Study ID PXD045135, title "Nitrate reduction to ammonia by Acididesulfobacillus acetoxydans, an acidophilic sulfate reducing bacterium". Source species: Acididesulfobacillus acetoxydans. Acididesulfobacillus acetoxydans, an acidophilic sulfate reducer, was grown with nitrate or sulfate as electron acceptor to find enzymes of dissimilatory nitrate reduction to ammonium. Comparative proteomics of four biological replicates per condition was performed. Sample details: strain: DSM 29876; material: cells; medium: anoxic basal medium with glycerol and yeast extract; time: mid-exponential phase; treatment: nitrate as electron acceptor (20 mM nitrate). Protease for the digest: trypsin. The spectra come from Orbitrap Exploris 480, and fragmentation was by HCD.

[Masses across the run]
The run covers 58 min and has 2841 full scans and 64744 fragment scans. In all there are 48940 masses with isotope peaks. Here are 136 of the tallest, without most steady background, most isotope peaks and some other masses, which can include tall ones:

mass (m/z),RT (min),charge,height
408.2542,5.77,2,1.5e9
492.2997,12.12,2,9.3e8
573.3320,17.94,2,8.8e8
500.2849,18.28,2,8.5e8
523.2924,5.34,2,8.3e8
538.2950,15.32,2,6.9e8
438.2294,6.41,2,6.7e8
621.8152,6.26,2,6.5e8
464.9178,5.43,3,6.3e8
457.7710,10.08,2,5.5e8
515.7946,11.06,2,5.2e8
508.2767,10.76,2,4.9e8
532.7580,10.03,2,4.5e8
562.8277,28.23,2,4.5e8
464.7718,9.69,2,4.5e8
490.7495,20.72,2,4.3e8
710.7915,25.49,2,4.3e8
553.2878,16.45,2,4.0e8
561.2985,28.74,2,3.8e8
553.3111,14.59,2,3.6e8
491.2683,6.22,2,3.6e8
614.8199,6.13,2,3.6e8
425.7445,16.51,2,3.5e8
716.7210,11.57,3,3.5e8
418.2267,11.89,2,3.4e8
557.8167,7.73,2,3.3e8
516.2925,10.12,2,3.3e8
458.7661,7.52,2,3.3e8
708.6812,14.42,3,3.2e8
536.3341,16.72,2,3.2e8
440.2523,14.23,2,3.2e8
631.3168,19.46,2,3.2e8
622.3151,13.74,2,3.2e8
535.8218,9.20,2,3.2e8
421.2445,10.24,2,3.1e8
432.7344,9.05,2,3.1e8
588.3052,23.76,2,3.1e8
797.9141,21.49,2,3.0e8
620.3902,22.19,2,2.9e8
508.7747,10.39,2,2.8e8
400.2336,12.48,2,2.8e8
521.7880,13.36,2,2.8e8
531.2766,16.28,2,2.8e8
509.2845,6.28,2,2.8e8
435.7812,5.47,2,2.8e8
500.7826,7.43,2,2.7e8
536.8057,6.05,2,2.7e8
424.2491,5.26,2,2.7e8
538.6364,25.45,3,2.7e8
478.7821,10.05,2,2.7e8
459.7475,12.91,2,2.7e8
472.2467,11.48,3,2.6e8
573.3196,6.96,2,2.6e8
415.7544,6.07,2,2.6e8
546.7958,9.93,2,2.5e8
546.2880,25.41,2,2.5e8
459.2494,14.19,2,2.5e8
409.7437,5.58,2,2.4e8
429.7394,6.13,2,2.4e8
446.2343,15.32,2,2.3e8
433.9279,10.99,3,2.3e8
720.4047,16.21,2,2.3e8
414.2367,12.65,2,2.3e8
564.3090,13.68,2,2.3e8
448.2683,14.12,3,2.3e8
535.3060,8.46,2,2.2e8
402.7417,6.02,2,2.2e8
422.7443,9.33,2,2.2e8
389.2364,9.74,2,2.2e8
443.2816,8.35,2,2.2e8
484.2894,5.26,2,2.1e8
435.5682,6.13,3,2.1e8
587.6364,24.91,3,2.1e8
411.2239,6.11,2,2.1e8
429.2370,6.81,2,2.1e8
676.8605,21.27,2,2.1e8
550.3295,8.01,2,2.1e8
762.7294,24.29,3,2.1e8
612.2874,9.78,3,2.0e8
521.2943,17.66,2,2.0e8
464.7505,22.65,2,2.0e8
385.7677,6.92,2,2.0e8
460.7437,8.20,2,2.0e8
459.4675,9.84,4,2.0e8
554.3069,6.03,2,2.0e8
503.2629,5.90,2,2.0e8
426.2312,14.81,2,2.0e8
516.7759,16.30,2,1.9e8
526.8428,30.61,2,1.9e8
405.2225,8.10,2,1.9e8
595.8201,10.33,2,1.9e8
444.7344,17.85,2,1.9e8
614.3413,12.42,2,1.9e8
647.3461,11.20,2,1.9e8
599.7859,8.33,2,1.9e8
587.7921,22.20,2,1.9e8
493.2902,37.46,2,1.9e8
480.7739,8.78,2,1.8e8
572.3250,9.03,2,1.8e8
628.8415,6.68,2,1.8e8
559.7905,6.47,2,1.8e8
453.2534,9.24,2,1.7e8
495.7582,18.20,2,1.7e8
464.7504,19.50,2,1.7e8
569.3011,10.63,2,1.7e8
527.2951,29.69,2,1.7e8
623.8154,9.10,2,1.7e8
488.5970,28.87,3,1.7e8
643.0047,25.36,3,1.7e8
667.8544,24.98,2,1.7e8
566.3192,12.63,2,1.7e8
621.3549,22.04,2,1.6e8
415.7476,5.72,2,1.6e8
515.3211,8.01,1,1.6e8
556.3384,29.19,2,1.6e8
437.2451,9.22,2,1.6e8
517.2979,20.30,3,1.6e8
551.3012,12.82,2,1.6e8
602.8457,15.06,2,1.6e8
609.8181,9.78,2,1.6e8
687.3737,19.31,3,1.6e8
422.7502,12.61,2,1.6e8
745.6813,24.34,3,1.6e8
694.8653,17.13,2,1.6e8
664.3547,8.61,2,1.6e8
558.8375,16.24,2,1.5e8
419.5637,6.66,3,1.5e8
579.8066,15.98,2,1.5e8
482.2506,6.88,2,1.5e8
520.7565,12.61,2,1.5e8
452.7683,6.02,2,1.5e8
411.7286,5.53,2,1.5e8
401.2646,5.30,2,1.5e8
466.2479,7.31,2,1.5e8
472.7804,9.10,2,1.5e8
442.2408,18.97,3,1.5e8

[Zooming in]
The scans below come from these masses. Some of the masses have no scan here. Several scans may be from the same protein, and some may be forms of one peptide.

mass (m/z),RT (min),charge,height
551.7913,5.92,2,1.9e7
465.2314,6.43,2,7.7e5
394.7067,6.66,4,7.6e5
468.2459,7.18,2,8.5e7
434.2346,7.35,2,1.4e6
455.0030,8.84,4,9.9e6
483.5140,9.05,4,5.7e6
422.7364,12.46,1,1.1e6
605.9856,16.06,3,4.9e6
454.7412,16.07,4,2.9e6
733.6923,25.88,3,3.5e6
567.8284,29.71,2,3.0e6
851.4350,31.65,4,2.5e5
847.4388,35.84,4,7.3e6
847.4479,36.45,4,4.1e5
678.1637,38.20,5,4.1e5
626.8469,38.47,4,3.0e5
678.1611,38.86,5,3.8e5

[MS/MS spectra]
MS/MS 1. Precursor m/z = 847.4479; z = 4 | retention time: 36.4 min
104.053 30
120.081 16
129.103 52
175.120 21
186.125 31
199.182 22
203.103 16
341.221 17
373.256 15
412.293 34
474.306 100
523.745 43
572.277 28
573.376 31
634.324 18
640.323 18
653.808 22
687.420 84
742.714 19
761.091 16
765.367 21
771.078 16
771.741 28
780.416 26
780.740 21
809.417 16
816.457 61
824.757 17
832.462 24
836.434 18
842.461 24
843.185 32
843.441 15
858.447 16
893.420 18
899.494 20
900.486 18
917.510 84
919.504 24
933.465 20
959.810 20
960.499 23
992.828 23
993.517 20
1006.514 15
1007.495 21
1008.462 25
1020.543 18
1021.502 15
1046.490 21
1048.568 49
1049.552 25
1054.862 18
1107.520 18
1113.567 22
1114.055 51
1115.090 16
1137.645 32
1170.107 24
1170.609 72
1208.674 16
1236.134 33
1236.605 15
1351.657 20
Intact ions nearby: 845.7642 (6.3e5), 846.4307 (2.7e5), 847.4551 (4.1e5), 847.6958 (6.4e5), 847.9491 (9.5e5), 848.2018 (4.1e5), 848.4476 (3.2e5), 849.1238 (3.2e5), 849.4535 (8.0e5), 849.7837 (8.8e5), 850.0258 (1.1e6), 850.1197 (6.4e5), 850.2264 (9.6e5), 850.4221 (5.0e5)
Leading candidate: ILNMHGHENPYLLHKELGELMTENVTVVR (0.99)
Protein: succinate dehydrogenase (DEACI_2530, A0A8S0X5Q6)
Ion assignments:
104.053	imm. M
175.120	y1
199.182	a2
341.221	b3
373.256	y3
474.306	y4
523.745	b9^2
572.277	b10^2
573.376	y5
653.808	b11^2
687.420	y6
742.714	b19^3
780.416	b20^3
816.457	y7
843.185	parent-NH3^4
843.441	parent-NH3^4 M+1
899.494	y8-H2O
900.486	y8-NH3
917.510	y8
1020.543	b17^2
1046.490	b9
1113.567	b19^2
1170.107	b20^2

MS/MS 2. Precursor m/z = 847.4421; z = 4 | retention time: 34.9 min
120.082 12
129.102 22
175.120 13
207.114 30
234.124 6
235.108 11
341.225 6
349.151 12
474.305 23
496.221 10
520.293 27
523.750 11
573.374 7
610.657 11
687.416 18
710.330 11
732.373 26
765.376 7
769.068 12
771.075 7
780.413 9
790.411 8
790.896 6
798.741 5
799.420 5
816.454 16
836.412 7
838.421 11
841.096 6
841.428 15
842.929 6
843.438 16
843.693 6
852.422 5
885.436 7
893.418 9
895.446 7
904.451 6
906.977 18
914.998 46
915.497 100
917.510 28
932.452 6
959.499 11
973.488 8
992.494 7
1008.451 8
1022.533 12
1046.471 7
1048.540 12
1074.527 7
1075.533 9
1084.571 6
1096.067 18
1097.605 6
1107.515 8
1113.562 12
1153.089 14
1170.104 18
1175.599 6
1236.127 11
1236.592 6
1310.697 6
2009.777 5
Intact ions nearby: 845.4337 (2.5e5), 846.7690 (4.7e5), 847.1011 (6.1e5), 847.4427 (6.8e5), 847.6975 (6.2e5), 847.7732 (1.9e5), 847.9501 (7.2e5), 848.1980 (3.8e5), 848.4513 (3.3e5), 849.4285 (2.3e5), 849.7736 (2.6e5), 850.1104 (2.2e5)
Same precursor as scan 1, but 2 min earlier. The peaks in common include that scan's b20^2, b20^3, y1, y4, y5, y6, y7 and y8.
Leading candidate: ILNMHGHENPYLLHKELGELMTENVTVVR (0.90)
Protein: succinate dehydrogenase (DEACI_2530, A0A8S0X5Q6)
Ion assignments:
175.120	y1
341.225	b3
474.305	y4
523.750	b9^2
573.374	y5
687.416	y6
780.413	b20^3
790.896	y27^4
799.420	y7-NH3
816.454	y7
842.929	parent-H2O^4
904.451	a8
917.510	y8
932.452	b8
1046.471	b9
1048.540	y9
1113.562	b19^2
1170.104	b20^2
Probable co-eluting peptide: SFNFVDPRPYIKDINPDFPTR [z=3] - b2 235.108, b3 349.151, b4 496.221, y4 520.293, y6 732.373, y8 959.499, y9 1074.527

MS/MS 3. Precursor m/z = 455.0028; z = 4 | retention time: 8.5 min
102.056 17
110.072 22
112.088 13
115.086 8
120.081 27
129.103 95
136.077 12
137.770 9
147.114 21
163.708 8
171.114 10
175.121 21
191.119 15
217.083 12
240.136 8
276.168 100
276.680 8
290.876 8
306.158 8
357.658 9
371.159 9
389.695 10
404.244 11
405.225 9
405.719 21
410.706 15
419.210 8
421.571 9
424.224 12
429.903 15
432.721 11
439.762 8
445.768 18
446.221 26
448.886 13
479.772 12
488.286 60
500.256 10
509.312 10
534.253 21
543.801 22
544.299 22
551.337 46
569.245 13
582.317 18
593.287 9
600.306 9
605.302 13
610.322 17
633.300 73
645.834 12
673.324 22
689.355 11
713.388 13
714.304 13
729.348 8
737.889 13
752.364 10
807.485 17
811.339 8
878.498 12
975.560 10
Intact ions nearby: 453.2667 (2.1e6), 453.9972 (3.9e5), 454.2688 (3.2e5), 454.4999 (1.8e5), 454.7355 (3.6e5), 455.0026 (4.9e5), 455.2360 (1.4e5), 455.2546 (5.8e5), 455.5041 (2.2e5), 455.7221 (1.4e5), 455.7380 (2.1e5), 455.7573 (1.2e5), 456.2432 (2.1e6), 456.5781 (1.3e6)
Leading candidate: IKTPSADEPAFQKEKK (0.99)
Protein: succinate dehydrogenase (DEACI_2530, A0A8S0X5Q6)
Ion assignments:
102.056	imm. E
120.081	imm. F
129.103	y1-H2O
147.114	y1
371.159	internal-PSAD
404.244	y3
439.762	y7^2
479.772	y8-NH3^2
488.286	y8^2
509.312	b5-H2O
543.801	y9-H2O^2
544.299	y9-NH3^2
610.322	y10^2
645.834	y11^2
689.355	y12^2
713.388	b7
737.889	y13^2
807.485	y6
878.498	y7
975.560	y8

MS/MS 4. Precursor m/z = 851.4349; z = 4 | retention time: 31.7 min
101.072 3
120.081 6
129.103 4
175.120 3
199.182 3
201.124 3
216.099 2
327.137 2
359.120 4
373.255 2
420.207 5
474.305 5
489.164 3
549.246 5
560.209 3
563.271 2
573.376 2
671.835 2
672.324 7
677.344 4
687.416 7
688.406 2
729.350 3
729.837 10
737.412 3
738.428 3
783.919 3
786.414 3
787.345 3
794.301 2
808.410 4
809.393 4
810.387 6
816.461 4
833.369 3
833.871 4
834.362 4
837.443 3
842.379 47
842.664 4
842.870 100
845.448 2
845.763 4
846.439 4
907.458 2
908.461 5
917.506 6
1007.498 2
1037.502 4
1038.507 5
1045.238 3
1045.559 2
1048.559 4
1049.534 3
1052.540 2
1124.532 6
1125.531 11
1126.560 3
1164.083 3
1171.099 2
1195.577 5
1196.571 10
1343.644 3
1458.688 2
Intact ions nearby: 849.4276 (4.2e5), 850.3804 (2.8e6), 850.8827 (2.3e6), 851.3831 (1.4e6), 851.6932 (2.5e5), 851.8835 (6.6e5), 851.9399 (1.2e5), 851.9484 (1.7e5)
Relative to scan 1, the neutral mass is about 15.95 Da heavier. The peaks in common include that scan's y1, y3, y4, y5, y6, y7 and y8.
Leading candidate: ILNM(ox)HGHENPYLLHKELGELMTENVTVVR (0.80) or ILNMHGHENPYLLHKELGELM(ox)TENVTVVR (0.10)
Too few site-determining ions to place the modification firmly.
Protein: succinate dehydrogenase (DEACI_2530, A0A8S0X5Q6)
Ion assignments (top candidate):
175.120	y1
199.182	a2
373.255	y3
474.305	y4
573.376	y5
687.416	y6
786.414	y14-H2O^2
816.461	y7
907.458	b15^2
917.506	y8
1048.559	y9
Probable co-eluting peptide: QDDFASEVMKEMNR [z=2] - b3 359.120, y3 420.207, y4 549.246, y5 677.344

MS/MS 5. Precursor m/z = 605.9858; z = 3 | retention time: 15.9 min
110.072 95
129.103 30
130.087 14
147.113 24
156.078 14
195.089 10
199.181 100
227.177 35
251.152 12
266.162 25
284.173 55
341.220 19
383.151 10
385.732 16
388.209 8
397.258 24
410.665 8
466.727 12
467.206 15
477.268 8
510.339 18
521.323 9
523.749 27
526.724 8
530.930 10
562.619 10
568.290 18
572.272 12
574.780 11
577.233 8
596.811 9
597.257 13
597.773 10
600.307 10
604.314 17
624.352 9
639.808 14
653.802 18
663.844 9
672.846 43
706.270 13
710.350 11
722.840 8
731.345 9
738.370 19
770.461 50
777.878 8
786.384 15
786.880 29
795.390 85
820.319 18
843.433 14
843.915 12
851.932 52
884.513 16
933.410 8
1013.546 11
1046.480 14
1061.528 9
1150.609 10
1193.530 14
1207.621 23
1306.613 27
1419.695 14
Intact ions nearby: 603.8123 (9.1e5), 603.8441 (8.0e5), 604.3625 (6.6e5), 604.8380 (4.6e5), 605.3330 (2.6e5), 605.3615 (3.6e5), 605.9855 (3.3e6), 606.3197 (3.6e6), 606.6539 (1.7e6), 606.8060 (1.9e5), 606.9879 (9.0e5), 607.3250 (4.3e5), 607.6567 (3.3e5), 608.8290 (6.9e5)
Against scan 2, this peptide measures about 1570.80 Da lighter. Recurring here: scan 2's b3, b9 and b9^2.
Leading candidate: ILNMHGHENPYLLHK (0.99)
Protein: succinate dehydrogenase (DEACI_2530, A0A8S0X5Q6)
Ion assignments:
110.072	imm. H
129.103	y1-H2O
130.087	y1-NH3
147.113	y1
195.089	internal-HG
199.181	a2
227.177	b2
251.152	internal-LH
266.162	y2-H2O
284.173	y2
341.220	b3
383.151	internal-NMH
385.732	y6^2
397.258	y3
466.727	b8^2
510.339	y4
523.749	b9^2
568.290	y14^3
572.272	b10^2
600.307	parent-NH3^3
604.314	y10^2
624.352	internal-PYLLH
653.802	b11^2
663.844	y11-H2O^2
672.846	y11^2
710.350	b12^2
738.370	y12^2
770.461	y6
786.384	b7-NH3
786.880	y13-NH3^2
795.390	y13^2
851.932	y14^2
884.513	y7
1013.546	y8
1046.480	b9
1150.609	y9
1207.621	y10
1306.613	b11
1419.695	b12

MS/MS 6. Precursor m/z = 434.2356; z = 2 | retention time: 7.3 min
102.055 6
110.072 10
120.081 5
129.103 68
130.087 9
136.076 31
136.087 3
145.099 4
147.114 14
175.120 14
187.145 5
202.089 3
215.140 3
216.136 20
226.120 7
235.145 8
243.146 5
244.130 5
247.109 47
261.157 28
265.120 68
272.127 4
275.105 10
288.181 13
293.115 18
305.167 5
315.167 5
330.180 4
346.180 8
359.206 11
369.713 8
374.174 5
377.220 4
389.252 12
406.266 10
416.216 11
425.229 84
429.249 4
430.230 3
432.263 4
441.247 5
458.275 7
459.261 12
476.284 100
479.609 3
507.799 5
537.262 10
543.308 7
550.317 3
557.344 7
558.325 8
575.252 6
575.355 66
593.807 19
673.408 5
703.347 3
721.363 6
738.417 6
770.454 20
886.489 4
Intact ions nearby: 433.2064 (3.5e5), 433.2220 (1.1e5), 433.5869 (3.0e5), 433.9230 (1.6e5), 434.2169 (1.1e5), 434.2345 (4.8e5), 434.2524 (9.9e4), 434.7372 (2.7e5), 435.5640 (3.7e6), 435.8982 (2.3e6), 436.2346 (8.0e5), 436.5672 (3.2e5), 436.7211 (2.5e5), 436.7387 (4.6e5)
Leading candidate: EYVSKNK (0.99)
Protein: succinate dehydrogenase (DEACI_2530, A0A8S0X5Q6)
Ion assignments:
102.055	a1
129.103	y1-H2O
130.087	y1-NH3
136.076	imm. Y
147.114	y1
216.136	internal-SK
243.146	y2-H2O
244.130	y2-NH3
261.157	y2
265.120	a2
275.105	b2-H2O
288.181	y5^2
293.115	b2
330.180	internal-SKN
369.713	y6^2
374.174	b3-H2O
389.252	y3
425.229	parent-H2O^2
429.249	internal-VSKN
458.275	y4-H2O
459.261	y4-NH3
476.284	y4
557.344	y5-H2O
558.325	y5-NH3
575.355	y5
703.347	b6-H2O
738.417	y6

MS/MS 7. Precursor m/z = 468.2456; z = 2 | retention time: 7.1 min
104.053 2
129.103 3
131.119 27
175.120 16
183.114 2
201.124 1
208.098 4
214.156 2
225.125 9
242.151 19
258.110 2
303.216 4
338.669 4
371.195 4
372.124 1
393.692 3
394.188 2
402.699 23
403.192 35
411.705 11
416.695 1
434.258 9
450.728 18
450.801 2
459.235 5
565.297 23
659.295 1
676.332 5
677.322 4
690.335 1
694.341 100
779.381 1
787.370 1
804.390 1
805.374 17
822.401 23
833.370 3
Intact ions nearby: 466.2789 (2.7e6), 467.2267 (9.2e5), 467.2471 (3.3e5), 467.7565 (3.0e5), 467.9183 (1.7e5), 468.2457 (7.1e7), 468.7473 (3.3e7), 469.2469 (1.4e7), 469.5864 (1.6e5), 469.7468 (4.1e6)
Leading candidate: LQEMMKR (0.99)
Protein: succinate dehydrogenase (DEACI_2530, A0A8S0X5Q6)
Ion assignments:
104.053	imm. M
175.120	y1
214.156	a2
225.125	b2-NH3
242.151	b2
258.110	internal-QE
303.216	y2
338.669	y5-H2O^2
371.195	b3
402.699	y6-H2O^2
403.192	y6-NH3^2
411.705	y6^2
434.258	y3
565.297	y4
676.332	y5-H2O
677.322	y5-NH3
694.341	y5
804.390	y6-H2O
805.374	y6-NH3
822.401	y6

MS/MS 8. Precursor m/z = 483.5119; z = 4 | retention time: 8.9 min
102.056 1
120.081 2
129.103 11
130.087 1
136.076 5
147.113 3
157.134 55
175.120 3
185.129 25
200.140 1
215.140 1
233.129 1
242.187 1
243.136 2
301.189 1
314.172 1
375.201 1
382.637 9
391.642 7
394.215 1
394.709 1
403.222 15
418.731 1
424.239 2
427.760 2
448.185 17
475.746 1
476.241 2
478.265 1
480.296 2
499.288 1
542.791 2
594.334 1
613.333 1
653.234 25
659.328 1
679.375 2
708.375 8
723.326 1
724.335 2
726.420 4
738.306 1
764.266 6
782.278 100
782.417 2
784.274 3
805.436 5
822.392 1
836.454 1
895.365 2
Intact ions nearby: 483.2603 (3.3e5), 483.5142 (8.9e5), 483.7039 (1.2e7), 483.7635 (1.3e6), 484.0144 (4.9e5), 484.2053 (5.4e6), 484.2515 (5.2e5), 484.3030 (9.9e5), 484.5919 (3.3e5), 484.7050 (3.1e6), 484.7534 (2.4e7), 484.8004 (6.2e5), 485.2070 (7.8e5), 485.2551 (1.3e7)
Leading candidate: NKIKTPSADEPAFQKEK (0.90)
Protein: succinate dehydrogenase (DEACI_2530, A0A8S0X5Q6)
Ion assignments:
102.056	imm. E
120.081	imm. F
129.103	y1-H2O
130.087	y1-NH3
147.113	y1
394.709	y14^4
424.239	y7^2
478.265	b9^2
542.791	b10^2
679.375	y5
Probable co-eluting peptide: LKLNPTPGK [z=2] - b2 242.187, y3 301.189, y5 499.288, y6 613.333, y7 726.420

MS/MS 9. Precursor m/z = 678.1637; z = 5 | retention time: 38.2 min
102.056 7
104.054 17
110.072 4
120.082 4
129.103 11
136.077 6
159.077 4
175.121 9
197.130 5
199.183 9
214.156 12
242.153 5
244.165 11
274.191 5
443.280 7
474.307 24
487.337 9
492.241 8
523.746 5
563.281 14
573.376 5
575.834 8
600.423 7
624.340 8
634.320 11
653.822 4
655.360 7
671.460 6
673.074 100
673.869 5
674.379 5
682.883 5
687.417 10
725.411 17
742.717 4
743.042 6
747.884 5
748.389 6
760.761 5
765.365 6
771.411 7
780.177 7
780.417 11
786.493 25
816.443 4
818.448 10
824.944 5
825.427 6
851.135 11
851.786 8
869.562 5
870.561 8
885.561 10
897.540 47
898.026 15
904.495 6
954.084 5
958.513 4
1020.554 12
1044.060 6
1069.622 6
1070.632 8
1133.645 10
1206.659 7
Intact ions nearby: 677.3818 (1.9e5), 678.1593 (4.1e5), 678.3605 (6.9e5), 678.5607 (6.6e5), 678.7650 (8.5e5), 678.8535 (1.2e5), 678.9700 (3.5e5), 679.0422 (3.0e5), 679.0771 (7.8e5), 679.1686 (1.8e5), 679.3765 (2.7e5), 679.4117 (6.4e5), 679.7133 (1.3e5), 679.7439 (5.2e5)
The same neutral mass as scan 1, at another charge, but 2 min later. Shared peaks include scan 1's b9^2, b17^2, b19^3, b20^3, y1, y4, y5 and y6.
Leading candidate: ILNMHGHENPYLLHKELGELMTENVTVVR (0.90) or IGKIVVAYDKTGKPITTHDLEVDGAMAAWMR (0.05)
More than one peptide fits the precursor and some of the fragments.
Protein: succinate dehydrogenase (DEACI_2530, A0A8S0X5Q6)
Ion assignments (top candidate):
102.056	imm. E
104.054	imm. M
110.072	imm. H
136.077	imm. Y
175.121	y1
199.183	a2
274.191	y2
474.307	y4
523.746	b9^2
563.281	b10-H2O^2
573.376	y5
687.417	y6
742.717	b19^3
780.417	b20^3
1020.554	b17^2
Probable co-eluting peptide: QLSQLRPDVLVDAILAKR [z=3] - b2 242.153, y4 487.337, y5 600.423, y6 671.460, y7 786.493, y8 885.561

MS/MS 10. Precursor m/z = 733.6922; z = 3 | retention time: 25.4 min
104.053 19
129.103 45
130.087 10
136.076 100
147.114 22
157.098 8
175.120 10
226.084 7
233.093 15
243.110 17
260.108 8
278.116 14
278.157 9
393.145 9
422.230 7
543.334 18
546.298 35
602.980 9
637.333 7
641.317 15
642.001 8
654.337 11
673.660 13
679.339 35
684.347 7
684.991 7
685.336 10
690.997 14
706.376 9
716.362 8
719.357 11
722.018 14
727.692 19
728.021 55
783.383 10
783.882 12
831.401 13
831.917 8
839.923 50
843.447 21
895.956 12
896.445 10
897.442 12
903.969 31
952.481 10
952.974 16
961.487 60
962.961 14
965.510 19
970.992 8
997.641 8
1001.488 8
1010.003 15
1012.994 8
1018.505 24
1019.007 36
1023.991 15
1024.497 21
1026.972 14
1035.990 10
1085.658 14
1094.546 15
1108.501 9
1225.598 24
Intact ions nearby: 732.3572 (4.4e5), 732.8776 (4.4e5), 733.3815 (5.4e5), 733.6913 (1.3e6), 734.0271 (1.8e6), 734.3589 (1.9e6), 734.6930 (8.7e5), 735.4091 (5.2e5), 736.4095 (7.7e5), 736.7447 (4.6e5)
Leading candidate: YNDKLEETDRRLQEMMK (0.99)
Protein: succinate dehydrogenase (DEACI_2530, A0A8S0X5Q6)
Ion assignments:
104.053	imm. M
129.103	y1-H2O
130.087	y1-NH3
136.076	imm. Y
147.114	y1
260.108	b2-H2O
278.116	b2
278.157	y2
393.145	b3
546.298	y8^2
602.980	y14^3
654.337	y10^2
679.339	y16^3
727.692	parent-H2O^3
728.021	parent-NH3^3
783.383	y12^2
783.882	y12^2 M+1
831.401	y13-NH3^2
839.923	y13^2
895.956	b14^2
903.969	y14^2
952.481	y15-H2O^2
952.974	y15-NH3^2
961.487	y15^2
1010.003	y16-NH3^2
1018.505	y16^2
1019.007	y16^2 M+1
1026.972	b16^2
1108.501	b9

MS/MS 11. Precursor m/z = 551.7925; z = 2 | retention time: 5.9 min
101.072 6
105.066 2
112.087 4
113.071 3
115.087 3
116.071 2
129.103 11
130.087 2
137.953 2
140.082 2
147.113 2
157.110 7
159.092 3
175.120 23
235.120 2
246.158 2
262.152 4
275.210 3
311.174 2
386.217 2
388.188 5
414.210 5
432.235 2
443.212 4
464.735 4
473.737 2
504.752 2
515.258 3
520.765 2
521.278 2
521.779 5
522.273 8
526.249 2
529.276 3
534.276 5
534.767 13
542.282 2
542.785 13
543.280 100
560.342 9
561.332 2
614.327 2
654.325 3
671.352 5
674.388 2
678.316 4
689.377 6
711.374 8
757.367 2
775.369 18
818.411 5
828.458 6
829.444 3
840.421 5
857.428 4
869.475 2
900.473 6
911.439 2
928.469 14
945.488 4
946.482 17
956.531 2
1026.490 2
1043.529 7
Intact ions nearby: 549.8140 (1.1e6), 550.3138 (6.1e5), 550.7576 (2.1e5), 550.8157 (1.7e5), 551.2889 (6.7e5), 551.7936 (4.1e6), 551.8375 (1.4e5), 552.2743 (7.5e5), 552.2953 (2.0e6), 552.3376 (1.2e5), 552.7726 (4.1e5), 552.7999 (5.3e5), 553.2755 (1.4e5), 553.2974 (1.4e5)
Leading candidate: RQEEKWAR (0.99)
Protein: succinate dehydrogenase (DEACI_2530, A0A8S0X5Q6)
Ion assignments:
101.072	imm. Q
112.087	imm. R-NH3
157.110	y1-H2O
159.092	imm. W
175.120	y1
246.158	y2
386.217	a3
414.210	b3
432.235	y3
464.735	b7^2
473.737	y7^2
542.785	parent-H2O^2
543.280	parent-NH3^2
654.325	b5-NH3
671.352	b5
689.377	y5
818.411	y6
857.428	b6
900.473	a7
911.439	b7-NH3
928.469	b7
946.482	y7

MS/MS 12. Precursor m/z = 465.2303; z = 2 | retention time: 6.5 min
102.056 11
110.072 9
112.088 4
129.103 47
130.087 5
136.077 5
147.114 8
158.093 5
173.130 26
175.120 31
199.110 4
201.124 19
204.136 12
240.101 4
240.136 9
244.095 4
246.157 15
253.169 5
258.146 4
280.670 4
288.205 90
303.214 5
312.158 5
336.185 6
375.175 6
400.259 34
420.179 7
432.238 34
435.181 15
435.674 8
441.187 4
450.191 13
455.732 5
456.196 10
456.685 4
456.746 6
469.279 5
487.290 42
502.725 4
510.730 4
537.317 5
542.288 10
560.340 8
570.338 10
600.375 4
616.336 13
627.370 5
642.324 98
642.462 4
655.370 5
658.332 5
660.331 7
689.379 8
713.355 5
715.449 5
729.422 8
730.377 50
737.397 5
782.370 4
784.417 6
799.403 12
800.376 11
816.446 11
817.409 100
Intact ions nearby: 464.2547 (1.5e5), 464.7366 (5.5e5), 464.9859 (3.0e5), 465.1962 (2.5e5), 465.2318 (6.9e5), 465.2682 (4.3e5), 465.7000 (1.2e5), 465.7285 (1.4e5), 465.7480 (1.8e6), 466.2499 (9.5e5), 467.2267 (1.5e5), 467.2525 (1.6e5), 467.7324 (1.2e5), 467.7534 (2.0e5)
Compared with scan 11, the neutral mass is about 173.12 Da lighter. The peaks in common include scan 11's y1, y2, y3 and y5.
Leading candidate: (pyro)-QEEKWAR (0.90)
Protein: succinate dehydrogenase (DEACI_2530, A0A8S0X5Q6)
Ion assignments:
102.056	imm. E
112.088	imm. R-NH3
158.093	y1-NH3
175.120	y1
246.157	y2
280.670	y4^2
336.185	y5-H2O^2
432.238	y3
560.340	y4
689.379	y5

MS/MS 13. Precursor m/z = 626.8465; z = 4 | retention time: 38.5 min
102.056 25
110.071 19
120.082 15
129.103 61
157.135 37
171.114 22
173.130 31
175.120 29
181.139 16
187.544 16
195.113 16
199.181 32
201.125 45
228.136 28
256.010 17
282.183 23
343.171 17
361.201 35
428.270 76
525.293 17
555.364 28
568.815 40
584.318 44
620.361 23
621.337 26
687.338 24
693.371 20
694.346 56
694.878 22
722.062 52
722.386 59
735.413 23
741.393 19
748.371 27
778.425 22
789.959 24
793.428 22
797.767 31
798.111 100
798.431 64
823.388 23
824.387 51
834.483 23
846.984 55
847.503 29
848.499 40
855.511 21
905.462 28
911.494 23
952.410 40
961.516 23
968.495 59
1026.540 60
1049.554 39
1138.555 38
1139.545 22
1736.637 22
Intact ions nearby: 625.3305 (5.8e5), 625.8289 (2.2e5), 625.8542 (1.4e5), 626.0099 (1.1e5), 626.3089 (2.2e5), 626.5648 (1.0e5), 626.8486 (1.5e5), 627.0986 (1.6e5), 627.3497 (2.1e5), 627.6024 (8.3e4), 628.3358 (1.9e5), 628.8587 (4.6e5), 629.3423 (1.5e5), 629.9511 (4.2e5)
Leading candidate: LGGILEIYEKFVGDDPKKVPMR (0.90)
Protein: succinate dehydrogenase (DEACI_2530, A0A8S0X5Q6)
Ion assignments:
102.056	imm. E
120.082	imm. F
171.114	b2
175.120	y1
228.136	b3
428.270	y7^2
621.337	y11^2
694.878	y12^2
722.062	y18^3
797.767	y21^3
961.516	y16^2

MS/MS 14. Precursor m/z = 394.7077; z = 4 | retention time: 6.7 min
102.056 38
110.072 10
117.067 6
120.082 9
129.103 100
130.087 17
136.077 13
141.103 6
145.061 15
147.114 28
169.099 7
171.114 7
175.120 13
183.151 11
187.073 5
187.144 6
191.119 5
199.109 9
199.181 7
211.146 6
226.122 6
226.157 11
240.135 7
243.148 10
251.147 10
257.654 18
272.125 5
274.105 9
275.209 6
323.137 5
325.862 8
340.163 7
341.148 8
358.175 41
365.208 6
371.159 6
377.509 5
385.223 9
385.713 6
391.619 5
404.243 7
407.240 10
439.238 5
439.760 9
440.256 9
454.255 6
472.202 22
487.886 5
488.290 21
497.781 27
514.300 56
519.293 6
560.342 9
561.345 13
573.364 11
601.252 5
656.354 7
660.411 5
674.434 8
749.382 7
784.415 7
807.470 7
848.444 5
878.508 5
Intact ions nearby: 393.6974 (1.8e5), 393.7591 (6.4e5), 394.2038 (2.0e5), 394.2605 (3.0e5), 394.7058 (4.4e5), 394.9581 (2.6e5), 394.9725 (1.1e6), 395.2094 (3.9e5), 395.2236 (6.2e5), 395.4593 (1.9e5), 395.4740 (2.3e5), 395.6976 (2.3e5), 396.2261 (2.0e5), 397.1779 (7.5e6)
Relative to scan 3, this peptide measures about 241.18 Da lighter. Recurring here: scan 3's y1, y3, y6, y7, y7^2 and y8^2. Shifted by that mass: scan 3's b7 to 472.202 (b5 here).
Leading candidate: TPSADEPAFQKEKK (0.99)
Protein: succinate dehydrogenase (DEACI_2530, A0A8S0X5Q6)
Ion assignments:
102.056	imm. E
120.082	imm. F
129.103	y1-H2O
130.087	y1-NH3
147.114	y1
171.114	a2
199.109	b2
274.105	internal-SAD
275.209	y2
325.862	y8^3
371.159	internal-PSAD
404.243	y3
439.760	y7^2
472.202	b5
488.290	y8^2
514.300	internal-QKEK
601.252	b6
660.411	y5
807.470	y6
878.508	y7

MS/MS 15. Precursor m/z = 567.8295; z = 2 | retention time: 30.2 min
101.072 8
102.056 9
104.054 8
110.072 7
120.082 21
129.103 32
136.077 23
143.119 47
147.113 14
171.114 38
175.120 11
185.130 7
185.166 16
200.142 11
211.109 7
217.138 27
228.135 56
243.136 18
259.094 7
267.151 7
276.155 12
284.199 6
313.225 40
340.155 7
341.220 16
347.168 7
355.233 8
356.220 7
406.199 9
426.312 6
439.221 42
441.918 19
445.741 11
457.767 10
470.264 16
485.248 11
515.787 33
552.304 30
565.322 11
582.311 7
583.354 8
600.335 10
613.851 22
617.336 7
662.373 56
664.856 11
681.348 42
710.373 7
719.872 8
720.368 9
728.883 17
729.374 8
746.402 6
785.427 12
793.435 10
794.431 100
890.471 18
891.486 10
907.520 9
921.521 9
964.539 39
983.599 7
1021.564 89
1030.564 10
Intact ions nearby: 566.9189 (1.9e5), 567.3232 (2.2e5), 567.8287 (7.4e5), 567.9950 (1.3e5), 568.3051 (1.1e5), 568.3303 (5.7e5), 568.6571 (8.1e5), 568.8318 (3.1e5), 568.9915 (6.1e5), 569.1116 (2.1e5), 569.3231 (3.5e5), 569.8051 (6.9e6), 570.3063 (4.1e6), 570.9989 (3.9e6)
Leading candidate: LGGILEIYEK (0.99)
Protein: succinate dehydrogenase (DEACI_2530, A0A8S0X5Q6)
Ion assignments:
102.056	imm. E
129.103	y1-H2O
136.077	imm. Y
143.119	a2
147.113	y1
171.114	b2
200.142	a3
228.135	b3
243.136	internal-LE
276.155	y2
284.199	internal-GIL
313.225	a4
341.220	b4
356.220	internal-ILE
406.199	internal-EIY
439.221	y3
552.304	y4
583.354	b6
681.348	y5
794.431	y6
907.520	y7
964.539	y8
1021.564	y9

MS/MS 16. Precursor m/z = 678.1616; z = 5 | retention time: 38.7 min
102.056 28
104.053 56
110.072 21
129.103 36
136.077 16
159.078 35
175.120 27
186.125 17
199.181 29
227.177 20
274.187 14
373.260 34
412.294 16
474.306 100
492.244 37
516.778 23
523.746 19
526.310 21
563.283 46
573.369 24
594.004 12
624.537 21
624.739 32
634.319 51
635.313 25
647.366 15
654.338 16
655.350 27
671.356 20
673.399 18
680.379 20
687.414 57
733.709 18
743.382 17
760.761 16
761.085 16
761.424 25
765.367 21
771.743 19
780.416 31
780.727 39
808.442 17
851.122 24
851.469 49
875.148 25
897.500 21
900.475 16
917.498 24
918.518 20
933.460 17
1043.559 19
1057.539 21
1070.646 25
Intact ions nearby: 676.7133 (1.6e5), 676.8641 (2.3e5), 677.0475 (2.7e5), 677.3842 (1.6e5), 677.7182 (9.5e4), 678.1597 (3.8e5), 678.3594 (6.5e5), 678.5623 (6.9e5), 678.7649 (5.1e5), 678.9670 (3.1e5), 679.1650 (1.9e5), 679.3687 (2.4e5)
Same neutral mass as scan 1, at another charge, but 2 min later. The peaks in common include that scan's b9^2, b20^3, y1, y3, y4, y5, y6 and y8.
Leading candidate: ILNMHGHENPYLLHKELGELMTENVTVVR (0.90)
Protein: succinate dehydrogenase (DEACI_2530, A0A8S0X5Q6)
Ion assignments:
102.056	imm. E
104.053	imm. M
110.072	imm. H
136.077	imm. Y
175.120	y1
199.181	a2
227.177	b2
274.187	y2
373.260	y3
474.306	y4
523.746	b9^2
573.369	y5
687.414	y6
780.416	b20^3
900.475	y8-NH3
917.498	y8

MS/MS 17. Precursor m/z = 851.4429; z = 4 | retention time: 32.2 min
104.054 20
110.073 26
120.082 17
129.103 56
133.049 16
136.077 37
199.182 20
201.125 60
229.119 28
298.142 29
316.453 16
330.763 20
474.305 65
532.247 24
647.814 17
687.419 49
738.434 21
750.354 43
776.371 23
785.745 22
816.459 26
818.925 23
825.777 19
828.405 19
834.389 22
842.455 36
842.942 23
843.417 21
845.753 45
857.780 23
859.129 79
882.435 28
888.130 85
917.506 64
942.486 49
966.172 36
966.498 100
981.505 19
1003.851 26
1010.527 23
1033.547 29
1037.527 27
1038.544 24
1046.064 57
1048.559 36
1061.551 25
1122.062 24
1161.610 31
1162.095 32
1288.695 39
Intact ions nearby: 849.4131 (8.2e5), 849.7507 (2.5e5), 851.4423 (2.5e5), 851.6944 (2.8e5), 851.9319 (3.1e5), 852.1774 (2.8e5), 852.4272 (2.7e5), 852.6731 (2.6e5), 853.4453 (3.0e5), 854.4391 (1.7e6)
Relative to scan 9, the neutral mass is about 15.96 Da heavier. The peaks in common include that scan's y4 and y6. Shifted by that mass, divided by the ion's charge: scan 9's b20^3 to 785.745.
Leading candidate: ILNM(ox)HGHENPYLLHKELGELMTENVTVVR (0.85)
Protein: succinate dehydrogenase (DEACI_2530, A0A8S0X5Q6)
Ion assignments:
104.054	imm. M
110.073	imm. H
136.077	imm. Y
199.182	a2
474.305	y4
687.419	y6
785.745	b20^3
816.459	y7
843.417	b14^2
917.506	y8
1048.559	y9

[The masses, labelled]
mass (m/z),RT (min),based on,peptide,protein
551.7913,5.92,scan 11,RQEEKWAR,succinate dehydrogenase (A0A8S0X5Q6)
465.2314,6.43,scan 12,(pyro)-QEEKWAR,succinate dehydrogenase (A0A8S0X5Q6)
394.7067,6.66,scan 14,TPSADEPAFQKEKK,succinate dehydrogenase (A0A8S0X5Q6)
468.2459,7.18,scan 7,LQEMMKR,succinate dehydrogenase (A0A8S0X5Q6)
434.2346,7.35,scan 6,EYVSKNK,succinate dehydrogenase (A0A8S0X5Q6)
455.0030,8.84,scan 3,IKTPSADEPAFQKEKK,succinate dehydrogenase (A0A8S0X5Q6)
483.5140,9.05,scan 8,NKIKTPSADEPAFQKEK,succinate dehydrogenase (A0A8S0X5Q6)
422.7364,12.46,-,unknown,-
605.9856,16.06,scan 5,ILNMHGHENPYLLHK,succinate dehydrogenase (A0A8S0X5Q6)
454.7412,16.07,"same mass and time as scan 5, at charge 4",ILNMHGHENPYLLHK,succinate dehydrogenase (A0A8S0X5Q6)
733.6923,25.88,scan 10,YNDKLEETDRRLQEMMK,succinate dehydrogenase (A0A8S0X5Q6)
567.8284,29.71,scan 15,LGGILEIYEK,succinate dehydrogenase (A0A8S0X5Q6)
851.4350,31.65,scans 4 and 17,ILNM(ox)HGHENPYLLHKELGELMTENVTVVR,succinate dehydrogenase (A0A8S0X5Q6)
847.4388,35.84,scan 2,ILNMHGHENPYLLHKELGELMTENVTVVR,succinate dehydrogenase (A0A8S0X5Q6)
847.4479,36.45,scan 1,ILNMHGHENPYLLHKELGELMTENVTVVR,succinate dehydrogenase (A0A8S0X5Q6)
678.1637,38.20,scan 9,ILNMHGHENPYLLHKELGELMTENVTVVR,succinate dehydrogenase (A0A8S0X5Q6)
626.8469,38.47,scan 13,LGGILEIYEKFVGDDPKKVPMR,succinate dehydrogenase (A0A8S0X5Q6)
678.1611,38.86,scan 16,ILNMHGHENPYLLHKELGELMTENVTVVR,succinate dehydrogenase (A0A8S0X5Q6)

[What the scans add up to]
- Scans 1, 2, 3, 4, 5, 6, 7, 8, 9, 10, 11, 12, 13, 14, 15, 16 and 17: 12 peptides of succinate dehydrogenase (DEACI_2530, A0A8S0X5Q6). These scans cover residues 322-343 and 405-482 of its 577 residues.